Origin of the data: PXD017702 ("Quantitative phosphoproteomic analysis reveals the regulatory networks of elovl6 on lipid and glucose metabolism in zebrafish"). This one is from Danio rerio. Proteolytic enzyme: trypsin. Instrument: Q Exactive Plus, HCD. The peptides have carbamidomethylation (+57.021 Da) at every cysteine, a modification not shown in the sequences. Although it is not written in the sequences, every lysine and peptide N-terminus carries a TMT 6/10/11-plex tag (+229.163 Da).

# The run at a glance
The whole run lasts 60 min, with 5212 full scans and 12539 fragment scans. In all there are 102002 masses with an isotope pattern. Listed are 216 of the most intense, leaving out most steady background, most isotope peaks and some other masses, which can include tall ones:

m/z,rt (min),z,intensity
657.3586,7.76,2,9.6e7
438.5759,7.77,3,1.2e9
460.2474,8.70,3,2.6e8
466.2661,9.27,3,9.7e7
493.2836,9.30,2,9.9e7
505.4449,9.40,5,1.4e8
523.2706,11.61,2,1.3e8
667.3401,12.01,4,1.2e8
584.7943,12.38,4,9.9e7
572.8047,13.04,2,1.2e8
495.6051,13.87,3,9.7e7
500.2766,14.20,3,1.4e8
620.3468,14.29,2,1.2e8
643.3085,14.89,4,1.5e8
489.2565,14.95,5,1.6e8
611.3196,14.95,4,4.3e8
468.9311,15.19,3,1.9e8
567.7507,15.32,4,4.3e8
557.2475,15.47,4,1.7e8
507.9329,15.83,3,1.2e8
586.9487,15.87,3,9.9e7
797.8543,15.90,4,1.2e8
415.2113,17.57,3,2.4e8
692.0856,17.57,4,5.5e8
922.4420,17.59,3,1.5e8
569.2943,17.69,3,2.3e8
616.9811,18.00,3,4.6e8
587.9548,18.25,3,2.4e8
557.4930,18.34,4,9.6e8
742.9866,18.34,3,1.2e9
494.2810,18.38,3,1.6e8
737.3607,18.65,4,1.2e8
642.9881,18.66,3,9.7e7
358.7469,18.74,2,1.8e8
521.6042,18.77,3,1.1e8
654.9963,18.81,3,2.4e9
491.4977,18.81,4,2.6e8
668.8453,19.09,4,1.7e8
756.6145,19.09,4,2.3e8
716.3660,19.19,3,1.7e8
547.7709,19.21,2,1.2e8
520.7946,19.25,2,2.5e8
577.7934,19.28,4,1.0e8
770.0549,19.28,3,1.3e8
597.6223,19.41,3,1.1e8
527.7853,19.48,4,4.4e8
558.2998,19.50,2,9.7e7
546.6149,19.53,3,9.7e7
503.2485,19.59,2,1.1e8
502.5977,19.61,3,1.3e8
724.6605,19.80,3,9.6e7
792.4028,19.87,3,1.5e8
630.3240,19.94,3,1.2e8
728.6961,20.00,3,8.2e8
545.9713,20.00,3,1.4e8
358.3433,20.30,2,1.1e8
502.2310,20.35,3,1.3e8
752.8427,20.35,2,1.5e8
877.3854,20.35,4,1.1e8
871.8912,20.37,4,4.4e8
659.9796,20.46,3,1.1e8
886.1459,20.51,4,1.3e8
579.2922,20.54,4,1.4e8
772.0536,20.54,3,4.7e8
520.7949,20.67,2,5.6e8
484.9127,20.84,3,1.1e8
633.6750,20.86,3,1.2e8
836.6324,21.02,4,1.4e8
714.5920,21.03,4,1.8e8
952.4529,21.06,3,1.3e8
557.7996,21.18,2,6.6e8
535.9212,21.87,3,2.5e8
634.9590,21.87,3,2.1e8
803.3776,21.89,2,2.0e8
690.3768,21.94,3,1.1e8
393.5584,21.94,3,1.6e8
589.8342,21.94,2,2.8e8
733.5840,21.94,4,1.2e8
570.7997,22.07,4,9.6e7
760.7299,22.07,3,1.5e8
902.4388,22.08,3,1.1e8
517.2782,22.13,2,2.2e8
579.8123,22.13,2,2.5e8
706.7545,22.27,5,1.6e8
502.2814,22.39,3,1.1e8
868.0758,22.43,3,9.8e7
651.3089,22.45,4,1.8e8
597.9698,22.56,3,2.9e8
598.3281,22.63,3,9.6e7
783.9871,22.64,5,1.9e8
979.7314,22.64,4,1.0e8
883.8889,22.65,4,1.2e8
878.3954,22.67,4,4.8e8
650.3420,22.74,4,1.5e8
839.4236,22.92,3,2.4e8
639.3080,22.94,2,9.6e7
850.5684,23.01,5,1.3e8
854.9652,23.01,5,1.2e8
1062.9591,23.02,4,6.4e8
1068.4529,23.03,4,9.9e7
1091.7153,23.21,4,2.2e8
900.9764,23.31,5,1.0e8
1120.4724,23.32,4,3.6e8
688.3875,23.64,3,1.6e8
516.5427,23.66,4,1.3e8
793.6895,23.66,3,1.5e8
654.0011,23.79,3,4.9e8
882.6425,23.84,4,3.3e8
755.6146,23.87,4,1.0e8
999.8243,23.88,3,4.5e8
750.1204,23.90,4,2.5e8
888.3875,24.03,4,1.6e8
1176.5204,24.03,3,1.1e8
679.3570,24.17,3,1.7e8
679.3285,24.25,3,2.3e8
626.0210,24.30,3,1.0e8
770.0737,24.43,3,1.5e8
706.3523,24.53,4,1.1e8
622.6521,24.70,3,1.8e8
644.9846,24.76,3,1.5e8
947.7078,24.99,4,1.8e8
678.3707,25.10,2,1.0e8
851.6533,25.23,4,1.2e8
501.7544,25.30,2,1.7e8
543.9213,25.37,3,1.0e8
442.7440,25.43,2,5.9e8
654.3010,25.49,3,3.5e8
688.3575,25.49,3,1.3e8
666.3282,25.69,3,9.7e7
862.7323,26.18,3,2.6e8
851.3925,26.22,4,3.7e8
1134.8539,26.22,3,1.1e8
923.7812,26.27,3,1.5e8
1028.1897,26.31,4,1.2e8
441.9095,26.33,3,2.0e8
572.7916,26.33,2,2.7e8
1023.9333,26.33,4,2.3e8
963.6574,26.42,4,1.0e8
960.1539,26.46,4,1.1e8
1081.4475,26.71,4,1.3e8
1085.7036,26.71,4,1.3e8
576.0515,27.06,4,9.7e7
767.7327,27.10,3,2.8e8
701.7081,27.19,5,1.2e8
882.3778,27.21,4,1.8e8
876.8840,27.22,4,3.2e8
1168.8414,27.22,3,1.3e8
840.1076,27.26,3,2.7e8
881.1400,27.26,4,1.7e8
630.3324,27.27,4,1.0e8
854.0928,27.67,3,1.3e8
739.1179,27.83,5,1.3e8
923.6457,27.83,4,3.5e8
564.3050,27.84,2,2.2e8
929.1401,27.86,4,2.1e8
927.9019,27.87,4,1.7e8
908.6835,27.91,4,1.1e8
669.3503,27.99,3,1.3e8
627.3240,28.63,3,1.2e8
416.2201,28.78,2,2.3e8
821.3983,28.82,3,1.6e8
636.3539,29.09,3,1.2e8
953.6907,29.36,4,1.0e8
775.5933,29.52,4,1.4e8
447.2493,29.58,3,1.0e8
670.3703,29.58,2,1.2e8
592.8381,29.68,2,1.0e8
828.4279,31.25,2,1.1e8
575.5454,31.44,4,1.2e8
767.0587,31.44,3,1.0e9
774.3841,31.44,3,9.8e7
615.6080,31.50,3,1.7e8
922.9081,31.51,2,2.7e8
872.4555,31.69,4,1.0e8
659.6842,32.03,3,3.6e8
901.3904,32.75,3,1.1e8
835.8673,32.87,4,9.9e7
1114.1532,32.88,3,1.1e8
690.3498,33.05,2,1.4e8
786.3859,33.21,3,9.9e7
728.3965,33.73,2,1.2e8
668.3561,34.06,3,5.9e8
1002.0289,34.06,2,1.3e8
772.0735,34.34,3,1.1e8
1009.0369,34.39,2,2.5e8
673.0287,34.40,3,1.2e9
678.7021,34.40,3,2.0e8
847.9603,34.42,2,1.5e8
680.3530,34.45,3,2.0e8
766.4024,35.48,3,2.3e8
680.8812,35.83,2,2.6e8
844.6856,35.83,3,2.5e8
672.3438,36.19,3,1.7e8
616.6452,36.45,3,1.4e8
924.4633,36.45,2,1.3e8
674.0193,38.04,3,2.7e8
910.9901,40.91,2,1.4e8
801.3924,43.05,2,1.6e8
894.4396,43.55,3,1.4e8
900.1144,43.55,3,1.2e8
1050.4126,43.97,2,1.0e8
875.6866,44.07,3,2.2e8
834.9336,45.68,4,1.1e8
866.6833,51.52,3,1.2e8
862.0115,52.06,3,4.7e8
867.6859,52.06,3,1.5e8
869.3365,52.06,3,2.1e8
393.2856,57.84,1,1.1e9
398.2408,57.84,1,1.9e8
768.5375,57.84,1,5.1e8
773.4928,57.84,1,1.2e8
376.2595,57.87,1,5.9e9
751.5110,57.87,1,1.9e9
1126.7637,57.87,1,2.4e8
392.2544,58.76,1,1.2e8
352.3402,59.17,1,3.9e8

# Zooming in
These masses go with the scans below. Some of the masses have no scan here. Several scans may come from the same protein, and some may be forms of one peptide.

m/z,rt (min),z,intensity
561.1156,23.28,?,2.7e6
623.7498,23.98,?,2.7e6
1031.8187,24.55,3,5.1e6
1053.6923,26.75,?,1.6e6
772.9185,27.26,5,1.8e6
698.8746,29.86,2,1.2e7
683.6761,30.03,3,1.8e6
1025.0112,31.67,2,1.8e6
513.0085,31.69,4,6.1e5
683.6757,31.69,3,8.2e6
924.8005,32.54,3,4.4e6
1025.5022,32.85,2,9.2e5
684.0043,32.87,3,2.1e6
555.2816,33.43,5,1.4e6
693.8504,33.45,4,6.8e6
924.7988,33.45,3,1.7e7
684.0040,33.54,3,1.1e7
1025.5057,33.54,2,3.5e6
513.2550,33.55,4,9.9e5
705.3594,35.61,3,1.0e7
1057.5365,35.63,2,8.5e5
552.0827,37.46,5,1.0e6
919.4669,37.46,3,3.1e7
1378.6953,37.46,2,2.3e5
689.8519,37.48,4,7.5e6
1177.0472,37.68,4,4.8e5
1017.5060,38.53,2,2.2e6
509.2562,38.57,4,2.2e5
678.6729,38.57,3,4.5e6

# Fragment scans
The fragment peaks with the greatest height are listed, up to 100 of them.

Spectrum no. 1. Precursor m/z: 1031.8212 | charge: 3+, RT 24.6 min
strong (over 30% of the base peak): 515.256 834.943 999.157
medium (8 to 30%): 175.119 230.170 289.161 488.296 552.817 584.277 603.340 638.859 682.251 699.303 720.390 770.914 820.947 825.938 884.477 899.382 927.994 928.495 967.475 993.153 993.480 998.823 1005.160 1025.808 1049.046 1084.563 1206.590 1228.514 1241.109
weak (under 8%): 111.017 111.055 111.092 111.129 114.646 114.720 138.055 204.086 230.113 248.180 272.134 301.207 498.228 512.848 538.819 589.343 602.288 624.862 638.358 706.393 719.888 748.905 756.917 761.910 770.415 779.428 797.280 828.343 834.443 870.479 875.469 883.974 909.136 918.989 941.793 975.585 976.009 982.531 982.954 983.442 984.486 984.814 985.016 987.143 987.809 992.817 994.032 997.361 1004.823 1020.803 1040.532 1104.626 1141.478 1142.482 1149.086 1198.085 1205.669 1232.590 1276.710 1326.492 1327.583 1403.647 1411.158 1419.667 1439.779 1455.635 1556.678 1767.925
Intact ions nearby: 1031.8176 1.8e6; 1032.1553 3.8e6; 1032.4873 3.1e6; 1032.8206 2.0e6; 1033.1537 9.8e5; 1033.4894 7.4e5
Putative peptide: ATTKDETAYTQVSNQAEDS[+79.9663]PENR
Confidence: high, 99%
Lower-ranked matches: none
Protein: Lysosome membrane protein 2a (scarb2a, Q8JGR8)
Interpreted peaks: y1 = 175.119, int. TQ = 230.113, intact tag = 230.170, y2-NH3 = 272.134, y2 = 289.161, b1 = 301.207, b5++ = 488.296, y4-NH3 = 498.228, y4 = 515.256, b6++ = 552.817, y5-H3PO4 = 584.277, b7++ = 603.340, b8++ = 638.859, y5 = 682.251, y6-H3PO4 = 699.303, b9++ = 720.390, b10-H2O++ = 761.910, b10++ = 770.914, y6 = 797.280, b11-H2O++ = 825.938, y7-H3PO4 = 828.343, b11++ = 834.943, b12-H2O++ = 875.469, b12++ = 884.477, y8-H3PO4 = 899.382, b13-H2O++ = 918.989, b13++ = 927.994, b13++ 13C = 928.495, b5 = 975.585, b14-H2O++ = 976.009, b14++ = 985.016, y8 = 997.361, prec-H3PO4+++ = 999.157, prec-H2O+++ = 1025.808, b15-NH3++ = 1040.532, b15++ = 1049.046, b16++ = 1084.563, b6 = 1104.626, y10-H3PO4 = 1141.478, y10-H3PO4 13C = 1142.482, b17++ = 1149.086, b18-NH3++ = 1198.085, b7 = 1205.669, b18++ = 1206.590, y11-H3PO4 = 1228.514, b19-H3PO4++ = 1241.109, b8 = 1276.710, y11 = 1326.492, y12-H3PO4 = 1327.583, b9 = 1439.779, y13-H3PO4 = 1455.635, y14-H3PO4 = 1556.678

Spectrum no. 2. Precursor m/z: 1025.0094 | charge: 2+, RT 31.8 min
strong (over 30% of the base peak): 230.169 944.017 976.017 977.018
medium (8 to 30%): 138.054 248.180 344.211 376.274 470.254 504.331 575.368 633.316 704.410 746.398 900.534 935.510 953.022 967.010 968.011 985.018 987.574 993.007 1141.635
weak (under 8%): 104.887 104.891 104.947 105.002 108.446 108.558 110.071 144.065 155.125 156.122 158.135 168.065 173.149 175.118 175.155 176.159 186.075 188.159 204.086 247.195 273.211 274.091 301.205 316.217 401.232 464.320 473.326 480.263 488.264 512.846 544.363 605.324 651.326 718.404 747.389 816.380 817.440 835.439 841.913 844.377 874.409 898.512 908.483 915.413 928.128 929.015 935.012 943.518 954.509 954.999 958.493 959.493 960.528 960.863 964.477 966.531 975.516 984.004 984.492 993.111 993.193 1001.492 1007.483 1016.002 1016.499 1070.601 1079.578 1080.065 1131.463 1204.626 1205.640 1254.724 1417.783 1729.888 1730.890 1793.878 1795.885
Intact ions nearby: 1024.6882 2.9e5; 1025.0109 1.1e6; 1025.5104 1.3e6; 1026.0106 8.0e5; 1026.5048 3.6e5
Putative peptide: NGS[+79.9663]YIAM[+15.9949]SPVEAQK
Confidence: high, 99%
Lower-ranked matches: none
Protein: Lysosome membrane protein 2a (scarb2a, Q8JGR8)
Interpreted peaks: intact tag = 230.169, a1 = 316.217, b1 = 344.211, y1 = 376.274, b2 = 401.232, b3-H3PO4 = 470.254, y2 = 504.331, y3 = 575.368, b4-H3PO4 = 633.316, y4 = 704.410, b5-H3PO4 = 746.398, y12-NH3++ = 816.380, b6-H3PO4 = 817.440, b5 = 844.377, y6 = 900.534, b6 = 915.413, b7-H3PO4 = 964.477, prec-H3PO4++ = 976.017, prec-CH4SO++ = 993.007, prec-H2O++ = 1016.002, prec-NH3++ = 1016.499, y8-CH4SO = 1070.601, b8-H2O = 1131.463, y9-CH4SO = 1141.635, y9 = 1205.640, y10-CH4SO = 1254.724, y11-CH4SO = 1417.783

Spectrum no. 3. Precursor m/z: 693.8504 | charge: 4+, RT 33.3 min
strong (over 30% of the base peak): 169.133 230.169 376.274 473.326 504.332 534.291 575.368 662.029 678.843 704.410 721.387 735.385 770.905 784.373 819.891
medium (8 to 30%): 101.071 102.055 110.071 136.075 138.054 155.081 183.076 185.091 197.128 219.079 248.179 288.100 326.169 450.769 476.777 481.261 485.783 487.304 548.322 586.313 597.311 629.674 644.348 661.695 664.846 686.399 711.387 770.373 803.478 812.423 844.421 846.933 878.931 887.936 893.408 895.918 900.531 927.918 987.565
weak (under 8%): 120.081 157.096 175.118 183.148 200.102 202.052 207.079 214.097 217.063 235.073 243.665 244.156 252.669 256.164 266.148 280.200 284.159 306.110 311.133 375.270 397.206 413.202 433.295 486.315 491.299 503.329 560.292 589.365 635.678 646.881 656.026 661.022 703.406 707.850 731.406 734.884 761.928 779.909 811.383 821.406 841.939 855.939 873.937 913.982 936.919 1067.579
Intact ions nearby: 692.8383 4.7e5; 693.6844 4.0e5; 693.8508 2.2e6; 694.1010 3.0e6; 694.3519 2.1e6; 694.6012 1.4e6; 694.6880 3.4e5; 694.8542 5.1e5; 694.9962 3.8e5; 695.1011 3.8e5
Against scan 2, the neutral mass is about 723.37 Da heavier. The peaks in common include that scan's y1, y2, y3, y4 and y6. Shifted by that mass: that scan's b1 to 1067.579 (b7 here).
Putative peptide: NNQPLRN[+0.9840]GS[+79.9663]YIAM[+15.9949]SPVEAQK
Confidence: fairly high, 90%
Lower-ranked matches: none
Protein: Lysosome membrane protein 2a (scarb2a, Q8JGR8)
Interpreted peaks: imm Q = 101.071, imm E = 102.055, imm Y = 136.075, int. SP-CO = 157.096, int. PV-CO = 169.133, int. SP = 185.091, int. PV = 197.128, int. AQ = 200.102, int. M[+15.9949]S-CO = 207.079, int. M[+15.9949]S-H2O = 217.063, int. AM[+15.9949] = 219.079, intact tag = 230.169, int. M[+15.9949]S = 235.073, y2-NH3++ = 244.156, y2++ = 252.669, int. SPV-H2O = 266.148, int. SPV = 284.159, int. AM[+15.9949]S-H2O = 288.100, int. AM[+15.9949]S = 306.110, int. PVE = 326.169, y1 = 376.274, int. PVEA = 397.206, int. SPVE = 413.202, y6++ = 450.769, b6++ = 476.777, y2-NH3 = 487.304, y2 = 504.332, b7++ = 534.291, y3 = 575.368, b3 = 586.313, b9-H3PO4++ = 597.311, b10-H3PO4++ = 678.843, y4-H2O = 686.399, y4 = 704.410, b11-H3PO4++ = 735.385, b12-H3PO4++ = 770.905, b11++ = 784.373, y5 = 803.478, b12-NH3++ = 811.383, b12++ = 819.891, b13-H3PO4++ = 844.421, b14-H3PO4++ = 887.936, b13++ = 893.408, y6 = 900.531, b14-H2O++ = 927.918, b14++ = 936.919, y7 = 987.565, b7 = 1067.579

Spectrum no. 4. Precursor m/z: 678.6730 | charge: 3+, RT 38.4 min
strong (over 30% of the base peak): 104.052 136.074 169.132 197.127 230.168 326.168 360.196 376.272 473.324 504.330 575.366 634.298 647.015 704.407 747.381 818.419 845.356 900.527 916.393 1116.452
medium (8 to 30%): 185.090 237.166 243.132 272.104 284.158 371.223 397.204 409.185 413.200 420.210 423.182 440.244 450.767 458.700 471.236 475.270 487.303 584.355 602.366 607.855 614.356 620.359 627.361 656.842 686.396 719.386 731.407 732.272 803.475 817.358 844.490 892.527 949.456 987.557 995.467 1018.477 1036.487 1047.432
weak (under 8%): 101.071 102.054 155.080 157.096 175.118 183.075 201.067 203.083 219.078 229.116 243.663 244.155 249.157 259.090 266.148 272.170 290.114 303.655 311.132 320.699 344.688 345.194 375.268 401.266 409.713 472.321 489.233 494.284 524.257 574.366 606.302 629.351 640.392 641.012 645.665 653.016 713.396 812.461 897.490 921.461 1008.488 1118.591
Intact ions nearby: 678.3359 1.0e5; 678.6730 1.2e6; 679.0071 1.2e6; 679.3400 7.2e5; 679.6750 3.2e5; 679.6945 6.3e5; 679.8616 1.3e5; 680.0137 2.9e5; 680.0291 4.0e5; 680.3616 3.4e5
Relative to scan 2, this peptide measures about 15.01 Da lighter. Shared peaks include scan 2's y1, y2, y3, y4 and y6.
Putative peptide: N[+0.9840]GS[+79.9663]YIAMSPVEAQK
Confidence: fairly high, 90%
Lower-ranked matches: none
Protein: Lysosome membrane protein 2a (scarb2a, Q8JGR8)
Interpreted peaks: imm Q = 101.071, imm E = 102.054, imm M = 104.052, imm Y = 136.074, int. SP-CO = 157.096, int. PV-CO = 169.132, int. SP = 185.090, int. PV = 197.127, int. MS-H2O = 201.067, int. AM = 203.083, int. MS = 219.078, int. VE = 229.116, intact tag = 230.168, y2-NH3++ = 244.155, int. SPV-H2O = 266.148, int. AMS-H2O = 272.104, int. SPV = 284.158, int. AMS = 290.114, int. PVE = 326.168, b1 = 345.194, y1 = 376.272, int. PVEA = 397.204, int. SPVE = 413.200, y6++ = 450.767, b3-H3PO4 = 471.236, y2-NH3 = 487.303, y7++ = 494.284, y2 = 504.330, y3 = 575.366, b4-H3PO4 = 634.298, y4-H2O = 686.396, y4 = 704.407, b4 = 732.272, b5-H3PO4 = 747.381, y5 = 803.475, a5 = 817.358, b6-H3PO4 = 818.419, b5 = 845.356, y6 = 900.527, b6 = 916.393, b7-H3PO4 = 949.456, y7 = 987.557, b8-H3PO4 = 1036.487, b7 = 1047.432, b8-H2O = 1116.452, y8 = 1118.591

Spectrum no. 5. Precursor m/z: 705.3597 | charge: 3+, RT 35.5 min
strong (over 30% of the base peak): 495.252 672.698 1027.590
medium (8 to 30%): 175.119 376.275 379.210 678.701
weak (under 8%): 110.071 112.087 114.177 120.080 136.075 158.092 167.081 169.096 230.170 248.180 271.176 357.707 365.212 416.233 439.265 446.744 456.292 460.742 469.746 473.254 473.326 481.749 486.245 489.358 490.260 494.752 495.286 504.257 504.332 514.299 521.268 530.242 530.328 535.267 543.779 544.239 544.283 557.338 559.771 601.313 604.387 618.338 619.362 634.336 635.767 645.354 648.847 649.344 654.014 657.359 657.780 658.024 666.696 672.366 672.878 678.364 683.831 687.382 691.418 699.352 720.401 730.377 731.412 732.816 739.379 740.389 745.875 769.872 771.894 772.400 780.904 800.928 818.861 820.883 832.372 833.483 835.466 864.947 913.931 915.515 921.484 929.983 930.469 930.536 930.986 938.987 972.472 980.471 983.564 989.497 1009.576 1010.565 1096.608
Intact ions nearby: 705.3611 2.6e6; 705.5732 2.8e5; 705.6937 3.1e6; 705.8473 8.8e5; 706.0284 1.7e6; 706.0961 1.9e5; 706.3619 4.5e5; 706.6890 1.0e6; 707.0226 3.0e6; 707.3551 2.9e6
Putative peptide: GEGAGRYS[+79.9663]PPLYTPALR
Confidence: high, 99%
Lower-ranked matches: none
Protein: Steroid hormone receptor ERR1 isoform X1 (esrra, A0A8M2B8J1)
Interpreted peaks: imm R-NH3 = 112.087, imm Y = 136.075, y1-NH3 = 158.092, int. PA = 169.096, y1 = 175.119, intact tag = 230.170, y2-NH3 = 271.176, b6++ = 379.210, b2 = 416.233, y4-NH3 = 439.265, y4 = 456.292, b7++ = 460.742, b3 = 473.254, b8-H3PO4++ = 495.252, y9++ = 514.299, b9-H3PO4++ = 543.779, b8++ = 544.239, y5 = 557.338, b5 = 601.313, b11-H3PO4++ = 648.847, b11-H3PO4++ 13C = 649.344, prec-H3PO4+++ = 672.698, prec-H2O+++ = 699.352, y6 = 720.401, b12-H3PO4++ = 730.377, b6-NH3 = 740.389, b13-H3PO4++ = 780.904, y15-H3PO4++ = 800.928, b13-H2O++ = 820.883, y7 = 833.483, b15-H3PO4++ = 864.947, b15++ = 913.931, b16-H3PO4++ = 921.484, y8 = 930.536, b8-H3PO4 = 989.497, y9-H2O = 1009.576, y9-NH3 = 1010.565, y9 = 1027.590, y10-H3PO4 = 1096.608

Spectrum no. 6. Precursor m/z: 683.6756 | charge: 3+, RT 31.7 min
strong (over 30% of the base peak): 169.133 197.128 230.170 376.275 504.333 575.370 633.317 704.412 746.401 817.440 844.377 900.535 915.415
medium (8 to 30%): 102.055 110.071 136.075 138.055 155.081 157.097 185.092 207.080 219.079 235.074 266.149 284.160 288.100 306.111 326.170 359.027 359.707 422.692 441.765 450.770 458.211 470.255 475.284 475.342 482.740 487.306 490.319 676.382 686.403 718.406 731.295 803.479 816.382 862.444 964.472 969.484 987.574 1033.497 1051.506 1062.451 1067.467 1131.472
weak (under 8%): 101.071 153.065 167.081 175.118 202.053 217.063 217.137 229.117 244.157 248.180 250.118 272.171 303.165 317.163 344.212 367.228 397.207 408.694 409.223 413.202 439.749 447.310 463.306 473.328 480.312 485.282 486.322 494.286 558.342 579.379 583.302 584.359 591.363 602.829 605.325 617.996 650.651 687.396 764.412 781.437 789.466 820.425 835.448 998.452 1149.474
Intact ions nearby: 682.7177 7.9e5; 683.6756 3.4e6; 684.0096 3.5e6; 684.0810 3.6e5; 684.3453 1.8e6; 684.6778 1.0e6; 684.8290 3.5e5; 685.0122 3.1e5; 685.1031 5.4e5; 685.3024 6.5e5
The same neutral mass as scan 2, at another charge and at about the same time. Shared peaks include scan 2's b1, b5, b6, y1, y2, y3, y4 and y6.
Putative peptide: NGS[+79.9663]YIAM[+15.9949]SPVEAQK
Confidence: high, 99%
Lower-ranked matches: none
Protein: Lysosome membrane protein 2a (scarb2a, Q8JGR8)
Interpreted peaks: imm Q = 101.071, imm E = 102.055, imm Y = 136.075, int. SP-CO = 157.097, int. SP-H2O = 167.081, int. PV-CO = 169.133, int. SP = 185.092, int. PV = 197.128, int. M[+15.9949]S-CO = 207.080, int. M[+15.9949]S-H2O = 217.063, int. AM[+15.9949] = 219.079, int. VE = 229.117, intact tag = 230.170, int. M[+15.9949]S = 235.074, y2-NH3++ = 244.157, int. SPV-H2O = 266.149, int. SPV = 284.160, int. AM[+15.9949]S-H2O = 288.100, int. AM[+15.9949]S = 306.111, int. PVE = 326.170, b1 = 344.212, y1 = 376.275, int. PVEA = 397.207, int. SPVE = 413.202, y6-H2O++ = 441.765, y6++ = 450.770, b3-H3PO4 = 470.255, y7-H2O++ = 485.282, y2-H2O = 486.322, y2-NH3 = 487.306, y7++ = 494.286, y2 = 504.333, y3-NH3 = 558.342, y3 = 575.370, b4-H3PO4 = 633.317, y4-H2O = 686.403, y4 = 704.412, b4 = 731.295, b5-H3PO4 = 746.401, y5 = 803.479, y12-NH3++ = 816.382, b6-H3PO4 = 817.440, b5 = 844.377, y6 = 900.535, b6 = 915.415, b7-H3PO4 = 964.472, b7-CH4SO = 998.452, b8-H3PO4 = 1051.506, b7 = 1062.451, b8-H2O = 1131.472, b8 = 1149.474

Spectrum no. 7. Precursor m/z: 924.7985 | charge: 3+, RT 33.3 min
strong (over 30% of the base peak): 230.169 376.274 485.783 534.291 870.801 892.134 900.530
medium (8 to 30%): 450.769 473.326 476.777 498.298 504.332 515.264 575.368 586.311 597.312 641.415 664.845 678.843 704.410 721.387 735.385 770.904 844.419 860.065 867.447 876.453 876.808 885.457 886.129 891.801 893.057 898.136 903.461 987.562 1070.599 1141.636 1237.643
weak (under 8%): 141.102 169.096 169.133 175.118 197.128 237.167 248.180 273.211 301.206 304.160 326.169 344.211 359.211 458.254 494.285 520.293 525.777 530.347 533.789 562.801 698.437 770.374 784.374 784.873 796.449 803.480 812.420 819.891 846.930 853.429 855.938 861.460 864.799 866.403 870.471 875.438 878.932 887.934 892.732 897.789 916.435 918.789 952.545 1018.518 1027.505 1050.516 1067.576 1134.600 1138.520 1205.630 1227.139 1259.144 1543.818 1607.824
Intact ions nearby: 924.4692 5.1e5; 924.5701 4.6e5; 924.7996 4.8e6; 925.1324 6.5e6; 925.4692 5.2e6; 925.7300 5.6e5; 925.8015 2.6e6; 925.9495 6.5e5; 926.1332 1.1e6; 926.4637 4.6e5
Same neutral mass as scan 3, in a different charge state and at about the same time. Shared peaks include that scan's y1, y2, y3, y4, y5, y6, y6++ and y7.
Putative peptide: NNQPLRN[+0.9840]GS[+79.9663]YIAM[+15.9949]SPVEAQK
Confidence: fairly high, 90%
Lower-ranked matches: none
Protein: Lysosome membrane protein 2a (scarb2a, Q8JGR8)
Interpreted peaks: int. PV-CO = 169.133, int. PV = 197.128, intact tag = 230.169, int. PVE = 326.169, b1 = 344.211, y1 = 376.274, y6++ = 450.769, b2 = 458.254, b6++ = 476.777, y7++ = 494.285, y2 = 504.332, b7-NH3++ = 525.777, b7++ = 534.291, b8++ = 562.801, y3 = 575.368, b3 = 586.311, b9-H3PO4++ = 597.312, b10-H3PO4++ = 678.843, y4 = 704.410, b11-H3PO4++ = 735.385, b12-H3PO4++ = 770.904, b11++ = 784.374, b11++ 13C = 784.873, b5 = 796.449, y5 = 803.480, b12++ = 819.891, b13-H3PO4++ = 844.419, b14-H3PO4++ = 887.934, prec-H3PO4+++ = 892.134, y6 = 900.530, prec-CH4SO+++ = 903.461, prec-H2O+++ = 918.789, b6 = 952.545, y7 = 987.562, b17-H3PO4++ = 1050.516, b7 = 1067.576, y8-CH4SO = 1070.599, y8 = 1134.600, y9-CH4SO = 1141.636, y9 = 1205.630, y13-H3PO4 = 1607.824

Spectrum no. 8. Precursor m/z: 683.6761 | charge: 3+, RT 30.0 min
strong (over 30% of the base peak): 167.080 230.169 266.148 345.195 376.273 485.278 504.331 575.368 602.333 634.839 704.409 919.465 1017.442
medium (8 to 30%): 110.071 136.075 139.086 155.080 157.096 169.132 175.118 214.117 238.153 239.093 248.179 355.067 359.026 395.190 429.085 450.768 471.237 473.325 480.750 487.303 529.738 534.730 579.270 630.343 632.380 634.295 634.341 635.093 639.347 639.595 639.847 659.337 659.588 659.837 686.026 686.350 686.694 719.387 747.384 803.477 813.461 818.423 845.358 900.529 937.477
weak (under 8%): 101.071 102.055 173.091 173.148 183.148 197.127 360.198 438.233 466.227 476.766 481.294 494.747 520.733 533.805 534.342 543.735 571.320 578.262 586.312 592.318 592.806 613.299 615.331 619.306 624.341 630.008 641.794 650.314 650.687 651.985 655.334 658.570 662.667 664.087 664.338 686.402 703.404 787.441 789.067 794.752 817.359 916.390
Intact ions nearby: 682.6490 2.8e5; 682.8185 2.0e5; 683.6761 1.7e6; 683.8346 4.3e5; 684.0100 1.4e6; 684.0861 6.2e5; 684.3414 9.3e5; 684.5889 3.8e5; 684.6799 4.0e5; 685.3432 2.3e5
Same precursor as scan 6, but 2 min earlier. A modification may sit on another residue here, which would move the fragments between the two sites. Shared peaks include that scan's y1, y2, y3, y4, y5, y6 and y6++.
Putative peptide: NGSYIAM[+15.9949]S[+79.9663]PVEAQK
Confidence: fairly high, 95%
Lower-ranked matches: none
Protein: Lysosome membrane protein 2a (scarb2a, Q8JGR8)
Interpreted peaks: imm Q = 101.071, imm E = 102.055, imm Y = 136.075, intact tag = 230.169, y1 = 376.273, y6++ = 450.768, b3-NH3 = 471.237, y7-H3PO4++ = 485.278, y2-NH3 = 487.303, y2 = 504.331, y3 = 575.368, b4-NH3 = 634.295, y4-H2O = 686.402, y4 = 704.409, b5-NH3 = 747.384, y5 = 803.477, b6-NH3 = 818.423, y6 = 900.529

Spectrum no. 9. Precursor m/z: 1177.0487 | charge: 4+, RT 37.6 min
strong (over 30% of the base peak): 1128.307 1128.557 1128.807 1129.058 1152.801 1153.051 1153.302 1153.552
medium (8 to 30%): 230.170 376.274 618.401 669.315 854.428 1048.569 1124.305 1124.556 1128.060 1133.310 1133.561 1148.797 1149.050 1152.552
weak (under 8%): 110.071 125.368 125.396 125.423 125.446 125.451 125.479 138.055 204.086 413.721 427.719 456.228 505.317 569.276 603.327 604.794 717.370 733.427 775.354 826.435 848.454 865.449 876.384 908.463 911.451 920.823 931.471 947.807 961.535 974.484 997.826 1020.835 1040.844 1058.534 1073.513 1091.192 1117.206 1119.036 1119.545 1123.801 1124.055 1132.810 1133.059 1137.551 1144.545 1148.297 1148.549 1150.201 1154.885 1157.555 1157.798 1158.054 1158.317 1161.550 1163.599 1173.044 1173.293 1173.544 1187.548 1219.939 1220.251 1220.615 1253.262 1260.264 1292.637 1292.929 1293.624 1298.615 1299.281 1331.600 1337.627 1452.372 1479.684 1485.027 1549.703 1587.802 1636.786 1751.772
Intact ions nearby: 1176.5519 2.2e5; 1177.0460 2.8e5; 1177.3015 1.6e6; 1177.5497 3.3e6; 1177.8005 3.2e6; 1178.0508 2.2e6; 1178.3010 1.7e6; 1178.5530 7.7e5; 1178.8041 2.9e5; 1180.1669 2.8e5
Putative peptide: no reliable match

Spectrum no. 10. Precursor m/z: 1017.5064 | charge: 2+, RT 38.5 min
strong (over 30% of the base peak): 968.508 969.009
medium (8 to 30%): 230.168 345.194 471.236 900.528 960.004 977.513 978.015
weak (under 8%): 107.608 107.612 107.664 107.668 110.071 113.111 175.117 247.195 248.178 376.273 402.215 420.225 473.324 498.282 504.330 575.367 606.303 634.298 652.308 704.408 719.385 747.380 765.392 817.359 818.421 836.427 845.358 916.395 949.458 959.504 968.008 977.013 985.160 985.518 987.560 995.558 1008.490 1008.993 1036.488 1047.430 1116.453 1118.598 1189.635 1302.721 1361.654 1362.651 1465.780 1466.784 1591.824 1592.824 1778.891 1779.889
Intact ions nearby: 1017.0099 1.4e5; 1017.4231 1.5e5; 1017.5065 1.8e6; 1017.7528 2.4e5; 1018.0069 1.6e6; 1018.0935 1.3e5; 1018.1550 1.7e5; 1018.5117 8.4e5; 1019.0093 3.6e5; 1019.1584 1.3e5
Same neutral mass as scan 4, in a different charge state and at about the same time. Shared peaks include that scan's b7, y1, y2, y3, y4, y6, y7 and y8.
Putative peptide: N[+0.9840]GS[+79.9663]YIAMSPVEAQK
Confidence: fairly high, 90%
Lower-ranked matches: none
Protein: Lysosome membrane protein 2a (scarb2a, Q8JGR8)
Interpreted peaks: intact tag = 230.168, b1 = 345.194, y1 = 376.273, b2 = 402.215, b3-H3PO4 = 471.236, y2 = 504.330, y3 = 575.367, b4-H3PO4 = 634.298, y4 = 704.408, b5-H3PO4 = 747.380, a5 = 817.359, b6-H3PO4 = 818.421, b5 = 845.358, y6 = 900.528, b6 = 916.395, b7-H3PO4 = 949.458, prec-H3PO4++ = 968.508, prec-H3PO4++ 13C = 969.009, y7 = 987.560, prec-H2O++ = 1008.490, prec-H2O++ 13C = 1008.993, b8-H3PO4 = 1036.488, b7 = 1047.430, b8-H2O = 1116.453, y8 = 1118.598, y9 = 1189.635, y10 = 1302.721, b11-H3PO4 = 1361.654, b11-H3PO4 13C = 1362.651, y11 = 1465.780, y11 13C = 1466.784, y13-H3PO4 = 1591.824, y13-H3PO4 13C = 1592.824

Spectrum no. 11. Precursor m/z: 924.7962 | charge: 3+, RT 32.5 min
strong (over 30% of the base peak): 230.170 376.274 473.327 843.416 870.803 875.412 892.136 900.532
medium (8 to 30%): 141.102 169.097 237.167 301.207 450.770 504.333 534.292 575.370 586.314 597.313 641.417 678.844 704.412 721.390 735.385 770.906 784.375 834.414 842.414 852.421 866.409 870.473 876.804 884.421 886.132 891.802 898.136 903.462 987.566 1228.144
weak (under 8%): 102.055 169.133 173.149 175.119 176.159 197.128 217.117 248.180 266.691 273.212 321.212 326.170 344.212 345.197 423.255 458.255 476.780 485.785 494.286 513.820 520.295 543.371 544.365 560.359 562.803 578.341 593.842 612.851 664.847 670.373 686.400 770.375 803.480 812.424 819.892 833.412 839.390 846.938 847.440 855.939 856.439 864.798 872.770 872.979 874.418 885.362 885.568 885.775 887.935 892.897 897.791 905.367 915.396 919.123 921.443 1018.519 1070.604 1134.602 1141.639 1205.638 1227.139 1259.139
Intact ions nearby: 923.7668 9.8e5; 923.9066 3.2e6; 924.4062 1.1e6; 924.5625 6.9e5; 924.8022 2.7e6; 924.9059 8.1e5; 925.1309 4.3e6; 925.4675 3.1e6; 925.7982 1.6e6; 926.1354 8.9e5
Same neutral mass as scan 3, at another charge. The peaks in common include that scan's y1, y2, y3, y4, y5, y6, y6++ and y7.
Putative peptide: NNQPLRN[+0.9840]GS[+79.9663]YIAM[+15.9949]SPVEAQK
Confidence: fairly high, 90%
Lower-ranked matches: none
Protein: Lysosome membrane protein 2a (scarb2a, Q8JGR8)
Interpreted peaks: imm E = 102.055, intact tag = 230.170, int. PVE = 326.170, b1 = 344.212, y1 = 376.274, y6++ = 450.770, b2 = 458.255, b6++ = 476.780, y7++ = 494.286, y2 = 504.333, b7++ = 534.292, b8++ = 562.803, y3 = 575.370, b3 = 586.314, b9-H3PO4++ = 597.313, b10-H3PO4++ = 678.844, y4-H2O = 686.400, y4 = 704.412, b11-H3PO4++ = 735.385, b12-H3PO4++ = 770.906, b11++ = 784.375, y5 = 803.480, b12++ = 819.892, b14-H3PO4++ = 887.935, prec-H3PO4+++ = 892.136, y6 = 900.532, prec-CH4SO+++ = 903.462, prec-NH3+++ = 919.123, y7 = 987.566, y8-CH4SO = 1070.604, y8 = 1134.602, y9-CH4SO = 1141.639, y9 = 1205.638

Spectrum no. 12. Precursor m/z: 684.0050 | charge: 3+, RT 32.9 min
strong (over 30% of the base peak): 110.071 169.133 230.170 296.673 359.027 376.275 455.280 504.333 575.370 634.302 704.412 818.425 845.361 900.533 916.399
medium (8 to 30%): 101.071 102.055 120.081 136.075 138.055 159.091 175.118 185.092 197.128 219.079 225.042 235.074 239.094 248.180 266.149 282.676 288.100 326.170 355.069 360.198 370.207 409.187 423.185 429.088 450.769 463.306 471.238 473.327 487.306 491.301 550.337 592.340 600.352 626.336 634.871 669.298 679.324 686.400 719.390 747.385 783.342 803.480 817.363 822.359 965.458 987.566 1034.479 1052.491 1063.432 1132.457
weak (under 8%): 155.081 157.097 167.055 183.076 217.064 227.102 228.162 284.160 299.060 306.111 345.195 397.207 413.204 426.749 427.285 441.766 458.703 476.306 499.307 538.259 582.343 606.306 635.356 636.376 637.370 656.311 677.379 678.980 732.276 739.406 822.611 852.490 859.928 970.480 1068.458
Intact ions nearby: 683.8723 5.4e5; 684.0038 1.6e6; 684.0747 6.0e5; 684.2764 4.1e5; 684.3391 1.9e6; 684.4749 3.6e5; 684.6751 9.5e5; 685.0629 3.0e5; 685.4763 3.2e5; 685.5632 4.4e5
Compared with scan 8, the neutral mass is about 0.99 Da heavier. Shared peaks include scan 8's y1, y2, y3, y4, y5, y6 and y6++.
Putative peptide: N[+0.9840]GSYIAM[+15.9949]S[+79.9663]PVEAQK
Confidence: fairly high, 85%
Lower-ranked matches: none
Protein: Lysosome membrane protein 2a (scarb2a, Q8JGR8)
Interpreted peaks: imm Q = 101.071, imm E = 102.055, imm Y = 136.075, intact tag = 230.170, int. PVE = 326.170, b1 = 345.195, y1 = 376.275, int. PVEA = 397.207, y6-H2O++ = 441.766, y6++ = 450.769, b3-H2O = 471.238, y2-NH3 = 487.306, y2 = 504.333, y3 = 575.370, b4-H2O = 634.302, y4-H2O = 686.400, y4 = 704.412, b5-H2O = 747.385, y5 = 803.480, b6-H2O = 818.425, y6 = 900.533, b7-H2O = 965.458, b8-H3PO4 = 1052.491, b8-H2O = 1132.457

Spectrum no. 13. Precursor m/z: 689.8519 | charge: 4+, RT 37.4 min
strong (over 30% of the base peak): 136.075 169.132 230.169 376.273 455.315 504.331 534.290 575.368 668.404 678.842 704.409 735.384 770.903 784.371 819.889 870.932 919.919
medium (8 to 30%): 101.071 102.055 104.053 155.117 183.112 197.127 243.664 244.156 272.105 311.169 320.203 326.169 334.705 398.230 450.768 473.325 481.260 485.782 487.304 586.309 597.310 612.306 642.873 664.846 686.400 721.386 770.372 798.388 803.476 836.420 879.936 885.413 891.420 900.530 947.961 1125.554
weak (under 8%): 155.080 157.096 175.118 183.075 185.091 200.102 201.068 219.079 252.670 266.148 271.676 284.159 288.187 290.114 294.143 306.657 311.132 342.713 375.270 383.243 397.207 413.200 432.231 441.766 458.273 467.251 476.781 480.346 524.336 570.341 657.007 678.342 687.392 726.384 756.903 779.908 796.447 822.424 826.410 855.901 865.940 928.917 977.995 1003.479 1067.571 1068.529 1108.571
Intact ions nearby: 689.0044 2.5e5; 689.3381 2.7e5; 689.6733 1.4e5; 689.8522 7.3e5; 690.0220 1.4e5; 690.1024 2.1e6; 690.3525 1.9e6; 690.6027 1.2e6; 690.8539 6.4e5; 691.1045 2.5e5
Against scan 11, the neutral mass is about 15.99 Da lighter. Recurring here: that scan's b12++, y1, y2, y3, y4, y5, y6 and y6++.
Putative peptide: NNQPLRN[+0.9840]GS[+79.9663]YIAMSPVEAQK
Confidence: fairly high, 90%
Lower-ranked matches: none
Protein: Lysosome membrane protein 2a (scarb2a, Q8JGR8)
Interpreted peaks: imm Q = 101.071, imm E = 102.055, imm M = 104.053, imm Y = 136.075, int. SP-CO = 157.096, int. PV-CO = 169.132, int. SP = 185.091, int. PV = 197.127, int. AQ = 200.102, int. MS-H2O = 201.068, int. MS = 219.079, intact tag = 230.169, y2-NH3++ = 244.156, y2++ = 252.670, int. SPV-H2O = 266.148, int. AMS-H2O = 272.105, int. SPV = 284.159, y3++ = 288.187, int. AMS = 290.114, int. PVE = 326.169, y1 = 376.273, int. PVEA = 397.207, int. SPVE = 413.200, y6-H2O++ = 441.766, y6++ = 450.768, b6++ = 476.781, y2-NH3 = 487.304, y2 = 504.331, b7++ = 534.290, y3 = 575.368, b3 = 586.309, b9-H3PO4++ = 597.310, b10-H3PO4++ = 678.842, y4-H2O = 686.400, y4 = 704.409, b11-H3PO4++ = 735.384, b12-H3PO4++ = 770.903, b11++ = 784.371, b5 = 796.447, y5 = 803.476, b12++ = 819.889, b13-H3PO4++ = 836.420, b14-H3PO4++ = 879.936, b13++ = 885.413, y6 = 900.530, b14-H2O++ = 919.919, b14++ = 928.917, b16-H3PO4++ = 977.995, b7 = 1067.571

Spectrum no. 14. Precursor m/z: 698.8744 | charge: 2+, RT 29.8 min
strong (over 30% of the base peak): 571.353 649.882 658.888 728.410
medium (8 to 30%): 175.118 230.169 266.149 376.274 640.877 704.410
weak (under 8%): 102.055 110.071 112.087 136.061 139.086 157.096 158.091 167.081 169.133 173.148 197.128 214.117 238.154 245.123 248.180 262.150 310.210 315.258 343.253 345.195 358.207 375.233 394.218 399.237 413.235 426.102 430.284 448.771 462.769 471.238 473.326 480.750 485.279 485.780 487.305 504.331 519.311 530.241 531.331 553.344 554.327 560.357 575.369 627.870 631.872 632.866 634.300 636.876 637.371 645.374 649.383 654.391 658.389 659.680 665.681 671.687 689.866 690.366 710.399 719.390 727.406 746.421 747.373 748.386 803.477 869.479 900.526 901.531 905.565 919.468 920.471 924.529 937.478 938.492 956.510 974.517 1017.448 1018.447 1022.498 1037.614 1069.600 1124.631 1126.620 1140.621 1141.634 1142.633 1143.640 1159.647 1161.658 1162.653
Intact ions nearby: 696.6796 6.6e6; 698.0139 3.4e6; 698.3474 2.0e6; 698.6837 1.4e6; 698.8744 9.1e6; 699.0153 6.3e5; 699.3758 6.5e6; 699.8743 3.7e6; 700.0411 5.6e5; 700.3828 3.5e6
Putative peptide: LSTNT[+79.9663]PVLSR
Confidence: high, 99%
Lower-ranked matches: none
Protein: Phosphatidylinositol-4-phosphate 5-kinase, type I, alpha, a isoform X1 (pip5k1aa, A0AC58HY83)
Interpreted peaks: imm R-NH3 = 112.087, y1-NH3 = 158.091, int. PV-CO = 169.133, y1 = 175.118, int. PV = 197.128, intact tag = 230.169, y2-NH3 = 245.123, y2 = 262.150, int. PVL = 310.210, a1 = 315.258, b1 = 343.253, y3-NH3 = 358.207, y3 = 375.233, b2 = 430.284, b3 = 531.331, y5-H2O = 553.344, y5-NH3 = 554.327, y5 = 571.353, b4 = 645.374, prec-H3PO4++ = 649.882, y6-H3PO4 = 654.391, prec-H2O++ = 689.866, prec-H2O++ 13C = 690.366, b5-H3PO4 = 728.410, y8-H3PO4 = 869.479, b7-H3PO4 = 924.529, y9-H3PO4 = 956.510, b7 = 1022.498, b8-H3PO4 = 1037.614

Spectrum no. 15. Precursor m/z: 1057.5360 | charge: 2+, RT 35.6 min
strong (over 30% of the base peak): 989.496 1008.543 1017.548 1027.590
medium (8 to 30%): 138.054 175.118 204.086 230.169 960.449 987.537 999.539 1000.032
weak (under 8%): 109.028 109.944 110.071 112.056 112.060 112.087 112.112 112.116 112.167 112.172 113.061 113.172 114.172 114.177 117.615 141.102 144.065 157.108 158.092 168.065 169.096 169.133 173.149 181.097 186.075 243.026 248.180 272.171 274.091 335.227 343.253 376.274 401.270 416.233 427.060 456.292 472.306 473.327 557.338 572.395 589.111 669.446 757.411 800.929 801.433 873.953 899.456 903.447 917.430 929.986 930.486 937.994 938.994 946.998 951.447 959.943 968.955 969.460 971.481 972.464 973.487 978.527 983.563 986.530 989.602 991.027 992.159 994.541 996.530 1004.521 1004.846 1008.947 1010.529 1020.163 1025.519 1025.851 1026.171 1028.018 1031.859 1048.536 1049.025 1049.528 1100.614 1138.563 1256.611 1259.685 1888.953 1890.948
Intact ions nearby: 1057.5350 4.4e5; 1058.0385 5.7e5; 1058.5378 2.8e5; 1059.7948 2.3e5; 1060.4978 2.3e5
Same neutral mass as scan 5, at another charge and at about the same time. The peaks in common include scan 5's b2, y1, y4, y5 and y9.
Putative peptide: GEGAGRYS[+79.9663]PPLYTPALR
Confidence: fairly high, 90%
Lower-ranked matches: none
Protein: Steroid hormone receptor ERR1 isoform X1 (esrra, A0A8M2B8J1)
Interpreted peaks: imm R-NH3 = 112.087, int. PA-CO = 141.102, y1-H2O = 157.108, y1-NH3 = 158.092, int. PA = 169.096, y1 = 175.118, intact tag = 230.169, b2 = 416.233, y4 = 456.292, y5 = 557.338, b6 = 757.411, y15-H3PO4++ = 800.929, y15-H3PO4++ 13C = 801.433, b7-NH3 = 903.447, b8-H3PO4 = 989.496, prec-H3PO4++ = 1008.543, y9 = 1027.590, prec-H2O++ = 1048.536, prec-NH3++ = 1049.025, prec-NH3++ 13C = 1049.528, y11-H3PO4 = 1259.685

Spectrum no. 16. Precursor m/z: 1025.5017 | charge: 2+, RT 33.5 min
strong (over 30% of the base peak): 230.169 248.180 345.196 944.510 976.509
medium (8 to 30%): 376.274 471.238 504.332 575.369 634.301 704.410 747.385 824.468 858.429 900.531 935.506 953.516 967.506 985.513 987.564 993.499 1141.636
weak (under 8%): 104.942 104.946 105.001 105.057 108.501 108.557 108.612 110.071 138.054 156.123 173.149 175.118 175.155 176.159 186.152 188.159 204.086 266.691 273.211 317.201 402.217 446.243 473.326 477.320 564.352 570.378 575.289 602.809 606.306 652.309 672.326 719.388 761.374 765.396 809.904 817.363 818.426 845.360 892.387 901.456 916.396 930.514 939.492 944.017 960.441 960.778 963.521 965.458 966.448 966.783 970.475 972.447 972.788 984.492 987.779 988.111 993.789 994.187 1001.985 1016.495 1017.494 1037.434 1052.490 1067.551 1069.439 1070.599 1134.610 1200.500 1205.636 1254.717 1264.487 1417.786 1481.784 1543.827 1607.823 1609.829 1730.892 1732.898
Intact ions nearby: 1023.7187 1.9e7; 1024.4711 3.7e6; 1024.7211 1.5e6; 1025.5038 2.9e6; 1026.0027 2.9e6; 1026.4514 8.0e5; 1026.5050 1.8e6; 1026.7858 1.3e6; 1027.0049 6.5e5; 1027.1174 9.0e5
Same neutral mass as scan 12, in a different charge state. A modification may sit on another residue here, which would move the fragments between the two sites. The peaks in common include scan 12's b1, y1, y2, y3, y4 and y6.
Putative peptide: N[+0.9840]GS[+79.9663]YIAM[+15.9949]SPVEAQK
Confidence: fairly high, 90%
Lower-ranked matches: none
Protein: Lysosome membrane protein 2a (scarb2a, Q8JGR8)
Interpreted peaks: intact tag = 230.169, a1 = 317.201, b1 = 345.196, y1 = 376.274, b2 = 402.217, b3-H3PO4 = 471.238, y2 = 504.332, y3 = 575.369, b4-H3PO4 = 634.301, y4 = 704.410, b5-H3PO4 = 747.385, a5 = 817.363, b6-H3PO4 = 818.426, b5 = 845.360, y6 = 900.531, b6 = 916.396, b7-H3PO4 = 965.458, prec-H3PO4++ = 976.509, y7 = 987.564, prec-CH4SO++ = 993.499, prec-H2O++ = 1016.495, b8-H3PO4 = 1052.490, y8-CH4SO = 1070.599, y9-CH4SO = 1141.636, y9 = 1205.636, y10-CH4SO = 1254.717, y11-CH4SO = 1417.786, y11 = 1481.784, y13-H3PO4 = 1607.823

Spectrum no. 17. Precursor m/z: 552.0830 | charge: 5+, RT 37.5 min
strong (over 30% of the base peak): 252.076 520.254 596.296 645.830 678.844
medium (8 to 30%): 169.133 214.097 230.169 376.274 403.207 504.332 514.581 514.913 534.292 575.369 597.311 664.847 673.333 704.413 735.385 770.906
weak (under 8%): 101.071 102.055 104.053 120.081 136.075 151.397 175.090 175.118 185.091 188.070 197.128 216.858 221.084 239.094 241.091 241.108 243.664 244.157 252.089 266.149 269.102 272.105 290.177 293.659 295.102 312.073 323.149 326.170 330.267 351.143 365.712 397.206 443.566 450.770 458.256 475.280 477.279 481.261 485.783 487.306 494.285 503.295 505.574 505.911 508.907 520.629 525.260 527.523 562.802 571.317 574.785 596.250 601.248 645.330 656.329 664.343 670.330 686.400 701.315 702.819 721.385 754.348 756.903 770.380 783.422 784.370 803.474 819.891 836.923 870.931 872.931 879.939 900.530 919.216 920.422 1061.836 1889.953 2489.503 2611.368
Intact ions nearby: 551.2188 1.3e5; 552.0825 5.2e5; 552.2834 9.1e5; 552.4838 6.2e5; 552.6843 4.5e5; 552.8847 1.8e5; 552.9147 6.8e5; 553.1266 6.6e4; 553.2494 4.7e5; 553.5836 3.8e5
Same neutral mass as scan 13, in a different charge state and at about the same time. Shared peaks include that scan's b12++, y1, y2, y3, y4, y5, y6 and y6++.
Putative peptide: NNQPLRN[+0.9840]GS[+79.9663]YIAMSPVEAQK
Confidence: fairly high, 85%
Lower-ranked matches: none
Protein: Lysosome membrane protein 2a (scarb2a, Q8JGR8)
Interpreted peaks: imm Q = 101.071, imm E = 102.055, imm M = 104.053, imm Y = 136.075, intact tag = 230.169, y2-NH3++ = 244.157, int. PVE = 326.170, y1 = 376.274, int. PVEA = 397.206, y6++ = 450.770, b2 = 458.256, y2-NH3 = 487.306, y7++ = 494.285, y2 = 504.332, b7++ = 534.292, b8++ = 562.802, y3 = 575.369, b9-H3PO4++ = 597.311, b10-H3PO4++ = 678.844, y4-H2O = 686.400, y4 = 704.413, b11-H3PO4++ = 735.385, b12-H3PO4++ = 770.906, b11++ = 784.370, y5 = 803.474, b12++ = 819.891, b14-H3PO4++ = 879.939, y6 = 900.530, b14-NH3++ = 920.422

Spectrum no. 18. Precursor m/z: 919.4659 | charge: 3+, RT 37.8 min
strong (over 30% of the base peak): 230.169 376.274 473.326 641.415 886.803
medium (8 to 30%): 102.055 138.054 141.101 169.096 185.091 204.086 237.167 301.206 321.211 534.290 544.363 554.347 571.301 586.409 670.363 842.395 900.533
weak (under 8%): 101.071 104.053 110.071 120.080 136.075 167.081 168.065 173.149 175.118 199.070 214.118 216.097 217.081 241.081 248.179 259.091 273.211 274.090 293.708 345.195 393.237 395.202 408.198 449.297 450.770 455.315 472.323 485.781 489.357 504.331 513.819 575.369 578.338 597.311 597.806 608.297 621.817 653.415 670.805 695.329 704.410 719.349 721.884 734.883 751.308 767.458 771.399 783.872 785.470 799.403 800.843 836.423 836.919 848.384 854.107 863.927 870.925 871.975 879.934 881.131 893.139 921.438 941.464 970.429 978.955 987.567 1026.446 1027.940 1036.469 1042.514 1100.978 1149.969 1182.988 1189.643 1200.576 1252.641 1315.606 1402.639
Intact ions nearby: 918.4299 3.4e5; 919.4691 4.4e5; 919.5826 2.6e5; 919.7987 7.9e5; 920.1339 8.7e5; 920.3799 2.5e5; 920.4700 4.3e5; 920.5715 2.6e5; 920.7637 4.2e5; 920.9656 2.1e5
The same neutral mass as scan 13, in a different charge state and at about the same time. A modification may sit on another residue here, which would move the fragments between the two sites. Shared peaks include scan 13's b7++, y1, y2, y3, y4, y6 and y6++.
Putative peptide: N[+0.9840]NQPLRNGS[+79.9663]YIAMSPVEAQK
Confidence: low, 60%
Lower-ranked matches: NNQPLRN[+0.9840]GS[+79.9663]YIAMSPVEAQK - very low, 10%
Protein: Lysosome membrane protein 2a (scarb2a, Q8JGR8), if the peptide is right
Interpreted peaks (best match): imm Q = 101.071, imm E = 102.055, imm M = 104.053, imm Y = 136.075, intact tag = 230.169, b1 = 345.195, y1 = 376.274, y5-H2O++ = 393.237, y6++ = 450.770, y2 = 504.331, b7++ = 534.290, y3 = 575.369, b9-H3PO4++ = 597.311, y4 = 704.410, y5-H2O = 785.470, b13-H3PO4++ = 836.423, b13-H3PO4++ 13C = 836.919, b14-H3PO4++ = 879.934, prec-H3PO4+++ = 886.803, y6 = 900.533, y7 = 987.567, b17-H3PO4++ = 1042.514, y9 = 1189.643

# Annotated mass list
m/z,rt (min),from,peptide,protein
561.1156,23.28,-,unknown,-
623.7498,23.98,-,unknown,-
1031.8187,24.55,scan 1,ATTKDETAYTQVSNQAEDS[+79.9663]PENR,scarb2a
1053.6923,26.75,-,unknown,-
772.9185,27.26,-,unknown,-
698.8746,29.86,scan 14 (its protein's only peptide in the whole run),LSTNT[+79.9663]PVLSR,pip5k1aa (rests on one peptide)
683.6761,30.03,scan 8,NGSYIAM[+15.9949]S[+79.9663]PVEAQK,scarb2a
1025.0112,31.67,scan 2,NGS[+79.9663]YIAM[+15.9949]SPVEAQK,scarb2a
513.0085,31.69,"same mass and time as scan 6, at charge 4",NGS[+79.9663]YIAM[+15.9949]SPVEAQK,scarb2a
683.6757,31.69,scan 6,NGS[+79.9663]YIAM[+15.9949]SPVEAQK,scarb2a
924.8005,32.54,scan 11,NNQPLRN[+0.9840]GS[+79.9663]YIAM[+15.9949]SPVEAQK,scarb2a
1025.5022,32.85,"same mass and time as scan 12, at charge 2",N[+0.9840]GSYIAM[+15.9949]S[+79.9663]PVEAQK,scarb2a
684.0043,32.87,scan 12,N[+0.9840]GSYIAM[+15.9949]S[+79.9663]PVEAQK,scarb2a
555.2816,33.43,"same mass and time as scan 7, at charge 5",NNQPLRN[+0.9840]GS[+79.9663]YIAM[+15.9949]SPVEAQK,scarb2a
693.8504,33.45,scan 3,NNQPLRN[+0.9840]GS[+79.9663]YIAM[+15.9949]SPVEAQK,scarb2a
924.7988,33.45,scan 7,NNQPLRN[+0.9840]GS[+79.9663]YIAM[+15.9949]SPVEAQK,scarb2a
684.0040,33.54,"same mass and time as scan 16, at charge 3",N[+0.9840]GS[+79.9663]YIAM[+15.9949]SPVEAQK,scarb2a
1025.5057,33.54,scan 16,N[+0.9840]GS[+79.9663]YIAM[+15.9949]SPVEAQK,scarb2a
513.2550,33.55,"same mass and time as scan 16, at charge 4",N[+0.9840]GS[+79.9663]YIAM[+15.9949]SPVEAQK,scarb2a
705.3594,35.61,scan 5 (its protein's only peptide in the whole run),GEGAGRYS[+79.9663]PPLYTPALR,esrra (rests on one peptide)
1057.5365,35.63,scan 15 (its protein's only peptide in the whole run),GEGAGRYS[+79.9663]PPLYTPALR,esrra (rests on one peptide)
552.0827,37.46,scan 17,NNQPLRN[+0.9840]GS[+79.9663]YIAMSPVEAQK,scarb2a
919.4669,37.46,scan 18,N[+0.9840]NQPLRNGS[+79.9663]YIAMSPVEAQK (uncertain),"scarb2a, if the peptide is right"
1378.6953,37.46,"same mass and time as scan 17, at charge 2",NNQPLRN[+0.9840]GS[+79.9663]YIAMSPVEAQK,scarb2a
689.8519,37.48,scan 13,NNQPLRN[+0.9840]GS[+79.9663]YIAMSPVEAQK,scarb2a
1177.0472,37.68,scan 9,unknown,-
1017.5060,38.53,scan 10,N[+0.9840]GS[+79.9663]YIAMSPVEAQK,scarb2a
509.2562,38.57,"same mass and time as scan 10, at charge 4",N[+0.9840]GS[+79.9663]YIAMSPVEAQK,scarb2a
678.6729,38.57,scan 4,N[+0.9840]GS[+79.9663]YIAMSPVEAQK,scarb2a

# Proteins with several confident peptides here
- Scans 1, 2, 3, 4, 6, 7, 8, 10, 11, 12, 13, 16 and 17: 3 peptides of Lysosome membrane protein 2a (scarb2a, Q8JGR8). These scans cover residues 488-530 of its 531 residues. Scan 18 may belong here too.